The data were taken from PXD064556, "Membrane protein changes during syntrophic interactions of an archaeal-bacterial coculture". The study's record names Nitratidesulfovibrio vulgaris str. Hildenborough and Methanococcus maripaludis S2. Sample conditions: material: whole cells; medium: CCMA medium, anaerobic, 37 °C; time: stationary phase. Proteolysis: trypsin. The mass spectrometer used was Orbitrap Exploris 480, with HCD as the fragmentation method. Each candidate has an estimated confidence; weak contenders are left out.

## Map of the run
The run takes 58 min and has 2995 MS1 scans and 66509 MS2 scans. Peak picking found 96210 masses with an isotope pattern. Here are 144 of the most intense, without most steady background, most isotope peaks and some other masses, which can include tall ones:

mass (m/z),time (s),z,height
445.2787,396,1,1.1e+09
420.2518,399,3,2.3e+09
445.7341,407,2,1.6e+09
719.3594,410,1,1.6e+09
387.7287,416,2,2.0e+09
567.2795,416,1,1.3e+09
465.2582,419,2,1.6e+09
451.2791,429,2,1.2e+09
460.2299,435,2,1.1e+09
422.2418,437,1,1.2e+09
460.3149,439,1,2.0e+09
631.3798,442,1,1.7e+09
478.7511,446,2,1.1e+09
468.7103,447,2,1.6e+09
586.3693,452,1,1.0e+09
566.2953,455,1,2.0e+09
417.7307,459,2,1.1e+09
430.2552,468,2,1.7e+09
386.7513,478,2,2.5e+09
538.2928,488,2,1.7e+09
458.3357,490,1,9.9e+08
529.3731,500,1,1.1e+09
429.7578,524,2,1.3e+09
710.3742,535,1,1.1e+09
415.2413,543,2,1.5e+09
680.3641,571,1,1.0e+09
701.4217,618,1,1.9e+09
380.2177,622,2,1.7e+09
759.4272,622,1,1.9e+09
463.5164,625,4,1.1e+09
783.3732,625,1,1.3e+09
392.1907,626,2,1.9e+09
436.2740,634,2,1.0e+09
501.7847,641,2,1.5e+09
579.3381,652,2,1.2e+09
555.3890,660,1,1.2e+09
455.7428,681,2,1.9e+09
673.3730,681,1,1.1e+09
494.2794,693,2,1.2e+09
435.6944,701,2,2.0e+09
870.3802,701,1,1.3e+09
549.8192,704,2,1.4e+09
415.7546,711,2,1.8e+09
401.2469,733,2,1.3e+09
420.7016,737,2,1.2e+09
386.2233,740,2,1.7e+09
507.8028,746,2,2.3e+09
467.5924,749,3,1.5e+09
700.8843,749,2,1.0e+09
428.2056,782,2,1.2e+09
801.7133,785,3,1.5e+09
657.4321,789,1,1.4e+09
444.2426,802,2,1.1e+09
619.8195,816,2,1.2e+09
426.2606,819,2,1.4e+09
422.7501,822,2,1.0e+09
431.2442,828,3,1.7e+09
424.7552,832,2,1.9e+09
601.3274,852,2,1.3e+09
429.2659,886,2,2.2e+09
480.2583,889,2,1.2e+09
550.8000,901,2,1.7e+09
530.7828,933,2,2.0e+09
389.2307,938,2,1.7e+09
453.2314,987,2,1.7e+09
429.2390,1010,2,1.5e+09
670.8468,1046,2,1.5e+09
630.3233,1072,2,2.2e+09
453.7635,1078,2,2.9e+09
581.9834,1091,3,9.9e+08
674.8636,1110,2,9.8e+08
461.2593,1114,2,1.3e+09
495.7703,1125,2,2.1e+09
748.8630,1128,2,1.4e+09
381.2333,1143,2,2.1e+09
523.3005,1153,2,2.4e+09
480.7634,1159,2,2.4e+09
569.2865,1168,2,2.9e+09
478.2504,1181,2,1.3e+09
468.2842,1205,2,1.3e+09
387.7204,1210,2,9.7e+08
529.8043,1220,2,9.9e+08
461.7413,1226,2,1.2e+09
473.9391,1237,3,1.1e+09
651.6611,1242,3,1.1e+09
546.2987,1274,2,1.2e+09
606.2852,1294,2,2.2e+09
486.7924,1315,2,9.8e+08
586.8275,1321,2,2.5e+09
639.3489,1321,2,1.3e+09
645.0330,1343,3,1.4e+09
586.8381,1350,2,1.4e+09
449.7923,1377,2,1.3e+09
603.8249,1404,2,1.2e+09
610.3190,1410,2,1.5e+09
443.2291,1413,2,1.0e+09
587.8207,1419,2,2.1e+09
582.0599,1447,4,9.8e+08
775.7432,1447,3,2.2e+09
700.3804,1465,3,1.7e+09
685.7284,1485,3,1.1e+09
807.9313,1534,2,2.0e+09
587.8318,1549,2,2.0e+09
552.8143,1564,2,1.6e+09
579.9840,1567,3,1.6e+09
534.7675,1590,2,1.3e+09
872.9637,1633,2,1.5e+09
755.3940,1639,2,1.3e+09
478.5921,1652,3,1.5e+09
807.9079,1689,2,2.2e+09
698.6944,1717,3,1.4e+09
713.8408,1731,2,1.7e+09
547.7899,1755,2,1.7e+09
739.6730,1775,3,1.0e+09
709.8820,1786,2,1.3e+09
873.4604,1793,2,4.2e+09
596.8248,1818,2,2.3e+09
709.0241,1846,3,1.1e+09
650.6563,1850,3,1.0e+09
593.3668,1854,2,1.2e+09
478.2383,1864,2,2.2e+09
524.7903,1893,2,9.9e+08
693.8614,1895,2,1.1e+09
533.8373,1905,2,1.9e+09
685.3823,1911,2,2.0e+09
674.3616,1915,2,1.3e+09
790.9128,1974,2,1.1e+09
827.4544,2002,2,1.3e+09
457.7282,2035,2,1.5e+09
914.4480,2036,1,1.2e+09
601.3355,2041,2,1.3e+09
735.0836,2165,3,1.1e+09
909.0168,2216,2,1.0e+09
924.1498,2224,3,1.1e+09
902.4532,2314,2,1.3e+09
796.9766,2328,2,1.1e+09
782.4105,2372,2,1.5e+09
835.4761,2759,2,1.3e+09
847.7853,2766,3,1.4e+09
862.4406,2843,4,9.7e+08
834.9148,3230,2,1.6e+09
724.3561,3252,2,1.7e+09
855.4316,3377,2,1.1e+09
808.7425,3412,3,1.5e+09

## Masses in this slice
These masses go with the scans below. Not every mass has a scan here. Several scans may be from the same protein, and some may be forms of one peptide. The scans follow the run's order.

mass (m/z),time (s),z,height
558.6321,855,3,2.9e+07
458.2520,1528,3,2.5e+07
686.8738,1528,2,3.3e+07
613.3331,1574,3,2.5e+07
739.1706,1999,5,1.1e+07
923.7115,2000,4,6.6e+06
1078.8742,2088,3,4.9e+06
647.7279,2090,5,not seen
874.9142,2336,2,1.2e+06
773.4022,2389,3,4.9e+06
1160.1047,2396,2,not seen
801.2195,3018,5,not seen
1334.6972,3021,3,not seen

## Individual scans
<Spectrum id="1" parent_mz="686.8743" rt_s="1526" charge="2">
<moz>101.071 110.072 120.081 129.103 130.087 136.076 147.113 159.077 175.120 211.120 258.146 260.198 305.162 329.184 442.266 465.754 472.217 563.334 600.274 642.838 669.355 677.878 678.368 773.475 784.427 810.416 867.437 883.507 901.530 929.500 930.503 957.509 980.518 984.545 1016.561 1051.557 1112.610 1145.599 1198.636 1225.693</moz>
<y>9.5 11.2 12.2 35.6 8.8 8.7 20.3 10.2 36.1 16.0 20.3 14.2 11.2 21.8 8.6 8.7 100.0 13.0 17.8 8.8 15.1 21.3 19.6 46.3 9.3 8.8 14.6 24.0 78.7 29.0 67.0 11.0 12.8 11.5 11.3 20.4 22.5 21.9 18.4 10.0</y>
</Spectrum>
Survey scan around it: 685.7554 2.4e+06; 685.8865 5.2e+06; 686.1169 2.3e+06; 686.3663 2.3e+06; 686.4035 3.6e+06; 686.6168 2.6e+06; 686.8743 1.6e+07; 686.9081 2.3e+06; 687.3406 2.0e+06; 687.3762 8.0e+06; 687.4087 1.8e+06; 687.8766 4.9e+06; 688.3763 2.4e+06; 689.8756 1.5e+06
Fragment assignments: 175.120 = y1+ | 563.334 = y5+ | 773.475 = y7+ | 901.530 = y8+ | 1016.561 = y9+ | 1145.599 = y10+ | 472.217 = b4+ | 600.274 = b5+ | 810.416 = b7+ | 867.437 = b8+ | 980.518 = b9+ | 1051.557 = b10+ | 1198.636 = b11+ | 305.162 = y2-NH3+ | 642.838 = y11-NH3++ | 211.120 = b2-NH3+ | 677.878 = prec-H2O++ | 678.368 = prec-NH3++ | 101.071 = immonium Q | 120.081 = immonium F
Candidate: AREDQPLGLAFR
Confidence: 0.99
Lower-ranked matches: -
Source protein: Peptidase, M16 family (DVU_1430, Q72C54, Nitratidesulfovibrio vulgaris)
Probable second peptide in the scan: TGVALPEETIAAAK, 2+, precursor 685.89. Ions: 147.113 = y1+ | 159.077 = b2+ | 258.146 = b3+ | 329.184 = b4+ | 442.266 = b5+ | 929.500 = y9+

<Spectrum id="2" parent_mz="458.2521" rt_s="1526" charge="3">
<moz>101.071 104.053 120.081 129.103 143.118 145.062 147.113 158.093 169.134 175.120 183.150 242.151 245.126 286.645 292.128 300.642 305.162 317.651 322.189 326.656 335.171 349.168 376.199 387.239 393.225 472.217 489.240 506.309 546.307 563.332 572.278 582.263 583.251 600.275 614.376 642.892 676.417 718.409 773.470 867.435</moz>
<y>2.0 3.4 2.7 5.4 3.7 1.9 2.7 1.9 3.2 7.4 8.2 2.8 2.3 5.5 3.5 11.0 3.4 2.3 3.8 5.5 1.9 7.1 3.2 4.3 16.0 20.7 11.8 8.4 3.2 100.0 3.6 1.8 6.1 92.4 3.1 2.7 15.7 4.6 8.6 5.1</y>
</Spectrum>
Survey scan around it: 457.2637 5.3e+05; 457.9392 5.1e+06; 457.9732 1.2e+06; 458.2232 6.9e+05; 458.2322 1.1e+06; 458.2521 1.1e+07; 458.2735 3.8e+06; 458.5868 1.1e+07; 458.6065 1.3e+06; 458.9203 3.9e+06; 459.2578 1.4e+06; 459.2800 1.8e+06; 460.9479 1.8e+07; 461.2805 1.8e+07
The same neutral mass as scan 1, at another charge and at about the same time. Shared peaks include scan 1's b4+, b5+, b8+, y1+, y5+ and y7+.
Fragment assignments: 175.120 = y1+ | 322.189 = y2+ | 393.225 = y3+ | 506.309 = y4+ | 563.332 = y5+ | 676.417 = y6+ | 773.470 = y7+ | 387.239 = y7++ | 472.217 = b4+ | 600.275 = b5+ | 300.642 = b5++ | 349.168 = b6++ | 867.435 = b8+ | 158.093 = y1-NH3+ | 305.162 = y2-NH3+ | 376.199 = y3-NH3+ | 546.307 = y5-NH3+ | 582.263 = b5-H2O+ | 583.251 = b5-NH3+ | 292.128 = b5-NH3++ | 572.278 = a5+ | 242.151 = int. GLA | 101.071 = immonium Q | 120.081 = immonium F
Candidate: AREDQPLGLAFR
Confidence: 0.99
Lower-ranked matches: -
Source protein: Peptidase, M16 family (DVU_1430, Q72C54, Nitratidesulfovibrio vulgaris)

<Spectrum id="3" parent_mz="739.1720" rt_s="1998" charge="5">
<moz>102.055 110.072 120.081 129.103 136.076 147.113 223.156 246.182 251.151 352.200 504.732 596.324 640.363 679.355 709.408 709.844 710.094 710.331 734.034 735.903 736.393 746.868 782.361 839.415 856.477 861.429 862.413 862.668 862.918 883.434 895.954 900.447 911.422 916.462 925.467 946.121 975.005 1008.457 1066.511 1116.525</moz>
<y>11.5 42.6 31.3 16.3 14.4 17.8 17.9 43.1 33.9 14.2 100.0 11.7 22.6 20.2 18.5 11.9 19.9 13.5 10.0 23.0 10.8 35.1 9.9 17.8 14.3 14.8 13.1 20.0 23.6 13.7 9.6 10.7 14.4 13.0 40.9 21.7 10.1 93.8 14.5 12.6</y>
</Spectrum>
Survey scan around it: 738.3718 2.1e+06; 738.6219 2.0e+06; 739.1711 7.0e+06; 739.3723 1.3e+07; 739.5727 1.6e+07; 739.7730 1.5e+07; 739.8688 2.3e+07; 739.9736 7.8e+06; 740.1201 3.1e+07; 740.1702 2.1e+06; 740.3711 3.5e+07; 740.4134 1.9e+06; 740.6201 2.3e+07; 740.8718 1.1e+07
Fragment assignments: 147.113 = y1+ | 246.182 = y2+ | 746.868 = y13++ | 839.415 = y15++ | 895.954 = y16++ | 946.121 = y25+++ | 251.151 = b2+ | 352.200 = b3+ | 596.324 = b5+ | 709.408 = b6+ | 856.477 = b7+ | 734.034 = b19+++ | 129.103 = y1-H2O+ | 223.156 = a2+ | 102.055 = immonium E | 110.072 = immonium H | 120.081 = immonium F | 136.076 = immonium Y
Candidate: HLTPFLFPGHSYGFYHLGQPETVEGFTRDDVK
Confidence: 0.90
Lower-ranked matches: -
Source protein: Peptidase, M16 family (DVU_1430, Q72C54, Nitratidesulfovibrio vulgaris)
Probable second peptide in the scan: RAPMAIMESEKIIYSEVPEDEEVYK, 4+, precursor 739.87. Ions: 640.363 = b6+ | 782.361 = y6+ | 900.447 = b8+ | 1008.457 = y8+ | 1116.525 = b10+

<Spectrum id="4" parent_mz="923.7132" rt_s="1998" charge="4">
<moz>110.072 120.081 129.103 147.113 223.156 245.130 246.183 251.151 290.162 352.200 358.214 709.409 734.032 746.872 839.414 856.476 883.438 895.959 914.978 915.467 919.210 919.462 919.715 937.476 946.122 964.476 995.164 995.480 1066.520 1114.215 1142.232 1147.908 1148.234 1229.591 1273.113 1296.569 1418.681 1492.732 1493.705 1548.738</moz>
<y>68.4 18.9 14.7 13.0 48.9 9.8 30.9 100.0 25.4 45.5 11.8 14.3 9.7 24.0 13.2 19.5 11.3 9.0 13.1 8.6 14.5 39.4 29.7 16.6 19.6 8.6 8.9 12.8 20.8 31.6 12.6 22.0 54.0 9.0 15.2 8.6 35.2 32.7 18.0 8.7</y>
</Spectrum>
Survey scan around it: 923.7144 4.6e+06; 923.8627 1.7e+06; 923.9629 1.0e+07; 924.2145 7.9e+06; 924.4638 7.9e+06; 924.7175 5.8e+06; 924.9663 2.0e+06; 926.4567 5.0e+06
The same neutral mass as scan 3, in a different charge state and at about the same time. Recurring here: that scan's b7+, b19+++, y1+, y2+, y13++, y15++, y16++ and y25+++.
Fragment assignments: 147.113 = y1+ | 246.183 = y2+ | 245.130 = y6+++ | 937.476 = y8+ | 1066.520 = y9+ | 1492.732 = y13+ | 746.872 = y13++ | 839.414 = y15++ | 895.959 = y16++ | 964.476 = y17++ | 1229.591 = y21++ | 1273.113 = y22++ | 1418.681 = y25++ | 946.122 = y25+++ | 1548.738 = y27++ | 1114.215 = y29+++ | 1147.908 = y30+++ | 251.151 = b2+ | 352.200 = b3+ | 709.409 = b6+ | 856.476 = b7+ | 734.032 = b19+++ | 129.103 = y1-H2O+ | 223.156 = a2+ | 919.210 = prec-H2O++++ | 919.462 = prec-NH3++++ | 358.214 = int. PFL | 110.072 = immonium H | 120.081 = immonium F | 919.715 = prec-NH3++++ isotope | 1148.234 = y30+++ isotope
Candidate: HLTPFLFPGHSYGFYHLGQPETVEGFTRDDVK
Confidence: 0.99
Lower-ranked matches: -
Source protein: Peptidase, M16 family (DVU_1430, Q72C54, Nitratidesulfovibrio vulgaris)

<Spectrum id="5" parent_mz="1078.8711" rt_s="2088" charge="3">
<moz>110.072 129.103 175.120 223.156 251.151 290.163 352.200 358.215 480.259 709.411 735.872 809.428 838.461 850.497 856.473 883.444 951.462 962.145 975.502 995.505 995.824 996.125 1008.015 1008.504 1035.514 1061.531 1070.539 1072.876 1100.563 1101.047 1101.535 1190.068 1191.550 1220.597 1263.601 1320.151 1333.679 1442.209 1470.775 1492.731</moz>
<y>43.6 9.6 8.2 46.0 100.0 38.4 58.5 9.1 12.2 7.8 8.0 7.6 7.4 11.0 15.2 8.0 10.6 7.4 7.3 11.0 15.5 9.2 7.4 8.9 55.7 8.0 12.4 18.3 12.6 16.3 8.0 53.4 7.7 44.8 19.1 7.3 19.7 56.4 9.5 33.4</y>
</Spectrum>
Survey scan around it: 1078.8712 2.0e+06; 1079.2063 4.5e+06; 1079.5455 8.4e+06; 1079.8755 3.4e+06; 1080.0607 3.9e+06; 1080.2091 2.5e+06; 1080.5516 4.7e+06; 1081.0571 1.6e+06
Compared with scan 3, this peptide measures about 457.23 Da lighter. The peaks in common include scan 3's b2+, b3+, b6+ and b7+.
Fragment assignments: 175.120 = y1+ | 480.259 = y4+ | 809.428 = y7+ | 1035.514 = y9+ | 1220.597 = y11+ | 1333.679 = y12+ | 735.872 = y13++ | 1190.068 = y21++ | 1263.601 = y22++ | 1320.151 = y23++ | 1442.209 = y25++ | 1492.731 = y26++ | 251.151 = b2+ | 352.200 = b3+ | 709.411 = b6+ | 856.473 = b7+ | 951.462 = b16++ | 1008.015 = b17++ | 838.461 = b7-H2O+ | 223.156 = a2+ | 1072.876 = prec-H2O+++ | 358.215 = int. PFL | 110.072 = immonium H
Candidate: HLTPFLFPGHSYGFYHLGQPETVEGFTR
Confidence: 0.90
Lower-ranked matches: -
Source protein: Peptidase, M16 family (DVU_1430, Q72C54, Nitratidesulfovibrio vulgaris)

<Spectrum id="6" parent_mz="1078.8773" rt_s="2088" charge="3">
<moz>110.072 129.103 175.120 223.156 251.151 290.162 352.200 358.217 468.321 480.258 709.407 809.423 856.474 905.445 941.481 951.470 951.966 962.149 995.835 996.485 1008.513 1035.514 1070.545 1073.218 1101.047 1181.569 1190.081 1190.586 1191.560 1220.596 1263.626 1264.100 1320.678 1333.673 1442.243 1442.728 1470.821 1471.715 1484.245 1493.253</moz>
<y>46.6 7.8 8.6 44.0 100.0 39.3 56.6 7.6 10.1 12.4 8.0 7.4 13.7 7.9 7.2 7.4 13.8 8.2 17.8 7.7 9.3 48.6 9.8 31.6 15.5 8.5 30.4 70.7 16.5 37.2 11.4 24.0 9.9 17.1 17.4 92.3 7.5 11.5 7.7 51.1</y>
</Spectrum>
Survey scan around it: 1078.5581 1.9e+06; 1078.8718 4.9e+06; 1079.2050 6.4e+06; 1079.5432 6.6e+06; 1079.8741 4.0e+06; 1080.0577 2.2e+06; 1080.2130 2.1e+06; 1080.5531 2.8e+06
Same precursor as scan 5 and at about the same time. Shared peaks include scan 5's b7+, b16++, y1+, y4+, y7+, y9+, y11+ and y12+.
Fragment assignments: 175.120 = y1+ | 480.258 = y4+ | 809.423 = y7+ | 1035.514 = y9+ | 1220.596 = y11+ | 1333.673 = y12+ | 251.151 = b2+ | 352.200 = b3+ | 709.407 = b6+ | 856.474 = b7+ | 951.470 = b16++ | 1471.715 = b26-NH3++ | 223.156 = a2+ | 358.217 = int. PFL | 110.072 = immonium H | 951.966 = b16++ isotope
Candidate: HLTPFLFPGHSYGFYHLGQPETVEGFTR
Confidence: 0.90
Lower-ranked matches: -
Source protein: Peptidase, M16 family (DVU_1430, Q72C54, Nitratidesulfovibrio vulgaris)

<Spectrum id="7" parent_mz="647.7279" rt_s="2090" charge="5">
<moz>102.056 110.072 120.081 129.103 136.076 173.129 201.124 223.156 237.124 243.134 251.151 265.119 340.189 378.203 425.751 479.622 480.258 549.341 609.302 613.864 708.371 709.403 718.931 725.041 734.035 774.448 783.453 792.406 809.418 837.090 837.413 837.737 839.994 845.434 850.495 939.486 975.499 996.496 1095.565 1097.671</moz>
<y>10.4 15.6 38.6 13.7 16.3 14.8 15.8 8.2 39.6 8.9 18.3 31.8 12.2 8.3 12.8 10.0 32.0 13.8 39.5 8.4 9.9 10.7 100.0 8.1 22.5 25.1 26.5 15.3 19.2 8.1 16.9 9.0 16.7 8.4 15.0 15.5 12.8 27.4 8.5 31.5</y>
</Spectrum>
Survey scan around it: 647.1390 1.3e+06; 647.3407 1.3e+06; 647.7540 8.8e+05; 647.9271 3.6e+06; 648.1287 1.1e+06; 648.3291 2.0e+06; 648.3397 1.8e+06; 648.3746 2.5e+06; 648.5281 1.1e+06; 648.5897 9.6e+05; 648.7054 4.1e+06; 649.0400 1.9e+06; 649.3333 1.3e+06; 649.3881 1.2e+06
Same neutral mass as scan 6, in a different charge state and at about the same time. The peaks in common include that scan's b2+, b6+, y4+ and y7+.
Fragment assignments: 480.258 = y4+ | 609.302 = y5+ | 708.371 = y6+ | 809.418 = y7+ | 251.151 = b2+ | 709.403 = b6+ | 734.035 = b19+++ | 223.156 = a2+ | 102.056 = immonium E | 110.072 = immonium H | 120.081 = immonium F | 136.076 = immonium Y
Candidate: HLTPFLFPGHSYGFYHLGQPETVEGFTR
Confidence: 0.90
Lower-ranked matches: -
Source protein: Peptidase, M16 family (DVU_1430, Q72C54, Nitratidesulfovibrio vulgaris)

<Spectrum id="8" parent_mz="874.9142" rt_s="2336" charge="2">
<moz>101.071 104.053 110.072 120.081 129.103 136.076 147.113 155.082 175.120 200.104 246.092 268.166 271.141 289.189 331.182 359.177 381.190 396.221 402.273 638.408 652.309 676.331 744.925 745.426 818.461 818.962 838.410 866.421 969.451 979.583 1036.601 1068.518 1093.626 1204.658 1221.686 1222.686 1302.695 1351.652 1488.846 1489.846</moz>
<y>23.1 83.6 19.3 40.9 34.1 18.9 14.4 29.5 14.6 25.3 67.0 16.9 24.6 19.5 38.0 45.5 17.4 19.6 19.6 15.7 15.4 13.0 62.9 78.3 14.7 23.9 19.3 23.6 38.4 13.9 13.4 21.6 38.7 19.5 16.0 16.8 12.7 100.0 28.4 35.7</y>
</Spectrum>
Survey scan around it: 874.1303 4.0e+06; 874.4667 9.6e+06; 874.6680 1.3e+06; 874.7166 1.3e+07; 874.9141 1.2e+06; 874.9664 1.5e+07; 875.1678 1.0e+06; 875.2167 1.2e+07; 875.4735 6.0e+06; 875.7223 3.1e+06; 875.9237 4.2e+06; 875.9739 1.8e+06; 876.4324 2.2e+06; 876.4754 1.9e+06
Fragment assignments: 175.120 = y1+ | 652.309 = y6+ | 838.410 = y8+ | 969.451 = y9+ | 1068.518 = y10+ | 155.082 = a2+ | 271.141 = int. AAQ | 101.071 = immonium Q | 104.053 = immonium M | 120.081 = immonium F
Candidate: [Gln->pyro-Glu]-QAAQPW[Oxidation]VMSVAGSFDR
Confidence: 0.60
Lower-ranked matches: [Gln->pyro-Glu]-QAAQPWVM[Oxidation]SVAGSFDR, 0.25; [Gln->pyro-Glu]-QAAQP[Oxidation]WVMSVAGSFDR, 0.05
The fragments leave the site open.
Source protein: Peptidase, M16 family (DVU_1430, Q72C54, Nitratidesulfovibrio vulgaris)
Probable second peptide in the scan: GGMILSTEDNGKTLNSQIFPGIQGGPLMHVIAAK, 4+, precursor 874.46. Ions: 147.113 = y1+ | 246.092 = b3+ | 289.189 = y3+ | 359.177 = b4+ | 402.273 = y4+ | 979.583 = y9+ | 1036.601 = y10+ | 1093.626 = y11+ | 1221.686 = y12+ | 1488.846 = y15+

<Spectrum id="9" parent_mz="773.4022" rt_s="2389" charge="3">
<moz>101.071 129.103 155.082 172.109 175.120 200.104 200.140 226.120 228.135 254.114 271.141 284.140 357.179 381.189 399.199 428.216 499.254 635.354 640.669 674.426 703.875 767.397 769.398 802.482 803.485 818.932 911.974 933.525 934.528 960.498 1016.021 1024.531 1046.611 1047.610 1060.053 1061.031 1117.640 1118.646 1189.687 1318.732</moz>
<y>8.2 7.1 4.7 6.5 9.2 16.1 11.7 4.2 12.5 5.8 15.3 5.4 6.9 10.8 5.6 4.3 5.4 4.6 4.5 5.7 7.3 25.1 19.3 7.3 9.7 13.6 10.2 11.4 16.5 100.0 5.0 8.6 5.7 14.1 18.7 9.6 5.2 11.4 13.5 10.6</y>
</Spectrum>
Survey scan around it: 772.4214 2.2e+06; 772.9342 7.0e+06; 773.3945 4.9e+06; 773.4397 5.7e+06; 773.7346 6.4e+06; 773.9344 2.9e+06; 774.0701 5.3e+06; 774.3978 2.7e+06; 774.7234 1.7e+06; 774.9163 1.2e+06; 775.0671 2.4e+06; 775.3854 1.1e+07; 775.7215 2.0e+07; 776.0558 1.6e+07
Fragment assignments: 175.120 = y1+ | 703.875 = y13++ | 769.398 = y14++ | 818.932 = y15++ | 911.974 = y16++ | 960.498 = y17++ | 1024.531 = y18++ | 1060.053 = y19++ | 200.104 = b2+ | 271.141 = b3+ | 399.199 = b4+ | 1016.021 = y18-NH3++ | 254.114 = b3-NH3+ | 381.189 = b4-H2O+ | 101.071 = a1+ | 172.109 = a2+ | 767.397 = prec-H2O+++ | 226.120 = int. QP | 284.140 = int. PW
Candidate: QAAQPWVMSVAGSFDREAVLR
Confidence: 0.90
Lower-ranked matches: -
Source protein: Peptidase, M16 family (DVU_1430, Q72C54, Nitratidesulfovibrio vulgaris)
Probable second peptide in the scan: NLEAALMQSSILVR, 2+, precursor 772.93. Ions: 228.135 = b2+ | 357.179 = b3+ | 428.216 = b4+ | 499.254 = b5+ | 674.426 = y6+ | 802.482 = y7+ | 933.525 = y8+ | 1046.611 = y9+ | 1117.640 = y10+

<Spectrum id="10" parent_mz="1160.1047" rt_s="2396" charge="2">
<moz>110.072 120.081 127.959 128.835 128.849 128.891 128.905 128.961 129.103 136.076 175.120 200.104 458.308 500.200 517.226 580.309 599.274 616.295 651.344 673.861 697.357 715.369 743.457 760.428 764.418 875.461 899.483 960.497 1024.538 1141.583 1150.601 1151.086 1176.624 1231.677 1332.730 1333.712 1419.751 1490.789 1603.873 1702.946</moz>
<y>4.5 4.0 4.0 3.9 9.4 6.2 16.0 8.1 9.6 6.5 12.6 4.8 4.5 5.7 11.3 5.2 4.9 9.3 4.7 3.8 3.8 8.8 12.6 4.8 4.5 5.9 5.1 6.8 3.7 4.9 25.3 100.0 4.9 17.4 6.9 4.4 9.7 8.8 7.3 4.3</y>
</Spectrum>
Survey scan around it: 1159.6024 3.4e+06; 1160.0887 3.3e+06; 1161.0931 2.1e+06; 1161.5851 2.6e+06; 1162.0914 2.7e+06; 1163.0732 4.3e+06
Fragment assignments: 175.120 = y1+ | 458.308 = y4+ | 743.457 = y6+ | 960.497 = y17++ | 1024.538 = y18++ | 200.104 = b2+ | 1150.601 = prec-H2O++ | 1151.086 = prec-NH3++ | 120.081 = immonium F
Candidate: QAAQPWVMSVAGSFDREAVLR at M+1
Confidence: 0.80
Lower-ranked matches: -
Source protein: Peptidase, M16 family (DVU_1430, Q72C54, Nitratidesulfovibrio vulgaris), if the peptide is right

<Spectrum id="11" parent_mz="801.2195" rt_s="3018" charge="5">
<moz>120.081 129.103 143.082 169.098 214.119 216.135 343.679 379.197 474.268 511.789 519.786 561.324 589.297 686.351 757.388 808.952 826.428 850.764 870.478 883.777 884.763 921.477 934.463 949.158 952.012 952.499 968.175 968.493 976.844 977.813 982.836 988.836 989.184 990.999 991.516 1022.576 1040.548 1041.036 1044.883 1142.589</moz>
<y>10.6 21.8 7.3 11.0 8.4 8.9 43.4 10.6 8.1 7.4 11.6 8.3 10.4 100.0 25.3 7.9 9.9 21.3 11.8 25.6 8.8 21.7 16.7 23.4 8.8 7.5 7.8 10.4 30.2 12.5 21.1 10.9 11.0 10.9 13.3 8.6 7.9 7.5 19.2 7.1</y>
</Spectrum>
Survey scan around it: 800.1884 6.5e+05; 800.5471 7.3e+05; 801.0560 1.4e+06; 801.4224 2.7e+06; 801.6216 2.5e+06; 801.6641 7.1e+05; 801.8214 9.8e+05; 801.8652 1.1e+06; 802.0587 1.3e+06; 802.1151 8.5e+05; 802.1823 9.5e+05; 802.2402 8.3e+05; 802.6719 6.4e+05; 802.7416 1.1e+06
Fragment assignments: 474.268 = y4+ | 589.297 = y5+ | 686.351 = y6+ | 343.679 = y6++ | 757.388 = y7+ | 379.197 = y7++ | 870.478 = y8+ | 519.786 = y10++ | 1142.589 = b20++ | 850.764 = b22+++ | 883.777 = b23+++ | 921.477 = b24+++ | 988.836 = b26+++ | 1044.883 = b28+++ | 169.098 = int. PA | 120.081 = immonium F
Candidate: TFTLSLREPSRFDGDMFGLLHEVLTTPALAPDEVAR
Confidence: 0.90
Lower-ranked matches: -
Source protein: Peptidase, M16 family (DVU_1430, Q72C54, Nitratidesulfovibrio vulgaris)

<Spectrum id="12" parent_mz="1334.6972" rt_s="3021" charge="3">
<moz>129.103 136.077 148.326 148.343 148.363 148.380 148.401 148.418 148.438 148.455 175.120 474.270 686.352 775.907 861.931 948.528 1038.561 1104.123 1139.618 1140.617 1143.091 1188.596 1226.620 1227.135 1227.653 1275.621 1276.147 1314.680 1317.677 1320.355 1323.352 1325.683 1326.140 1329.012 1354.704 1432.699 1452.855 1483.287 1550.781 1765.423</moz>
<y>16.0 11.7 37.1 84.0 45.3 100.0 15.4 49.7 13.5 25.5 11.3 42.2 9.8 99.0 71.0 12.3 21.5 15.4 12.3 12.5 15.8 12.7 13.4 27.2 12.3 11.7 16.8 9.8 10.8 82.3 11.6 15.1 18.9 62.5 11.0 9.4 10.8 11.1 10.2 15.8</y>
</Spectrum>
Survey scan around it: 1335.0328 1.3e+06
Fragment assignments: 175.120 = y1+ | 474.270 = y4+ | 686.352 = y6+ | 1038.561 = y10+ | 1139.618 = y11+ | 1140.617 = y21++ | 1226.620 = y23++ | 948.528 = b8+ | 1550.781 = b13+ | 775.907 = b13++ | 861.931 = b15++ | 1275.621 = b22++ | 1329.012 = prec-NH3+++
Candidate: TFTLSLREPSRFDGDMFGLLHEVLTTPALAPDEVAR
Confidence: 0.90
Lower-ranked matches: -
Source protein: Peptidase, M16 family (DVU_1430, Q72C54, Nitratidesulfovibrio vulgaris)

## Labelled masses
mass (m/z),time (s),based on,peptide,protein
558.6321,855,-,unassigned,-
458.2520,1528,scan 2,AREDQPLGLAFR,"Peptidase, M16 family (Q72C54)"
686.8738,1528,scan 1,AREDQPLGLAFR,"Peptidase, M16 family (Q72C54)"
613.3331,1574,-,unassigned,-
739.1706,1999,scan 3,HLTPFLFPGHSYGFYHLGQPETVEGFTRDDVK,"Peptidase, M16 family (Q72C54)"
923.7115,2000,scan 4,HLTPFLFPGHSYGFYHLGQPETVEGFTRDDVK,"Peptidase, M16 family (Q72C54)"
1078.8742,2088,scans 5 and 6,HLTPFLFPGHSYGFYHLGQPETVEGFTR,"Peptidase, M16 family (Q72C54)"
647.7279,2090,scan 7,HLTPFLFPGHSYGFYHLGQPETVEGFTR,"Peptidase, M16 family (Q72C54)"
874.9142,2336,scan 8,[Gln->pyro-Glu]-QAAQPW[Oxidation]VMSVAGSFDR (site uncertain),"Peptidase, M16 family (Q72C54)"
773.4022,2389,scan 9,QAAQPWVMSVAGSFDREAVLR,"Peptidase, M16 family (Q72C54)"
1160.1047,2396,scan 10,QAAQPWVMSVAGSFDREAVLR at M+1 (uncertain),"Peptidase, M16 family (Q72C54), if the peptide is right"
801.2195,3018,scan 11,TFTLSLREPSRFDGDMFGLLHEVLTTPALAPDEVAR,"Peptidase, M16 family (Q72C54)"
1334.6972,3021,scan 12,TFTLSLREPSRFDGDMFGLLHEVLTTPALAPDEVAR,"Peptidase, M16 family (Q72C54)"

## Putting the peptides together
- Scans 1, 2, 3, 4, 5, 6, 7, 8, 9, 11 and 12: 6 peptides of Peptidase, M16 family (DVU_1430, Q72C54, Nitratidesulfovibrio vulgaris). These scans cover residues 549-584, 595-638 and 644-664 of its 868 residues. Scan 10 may belong here too.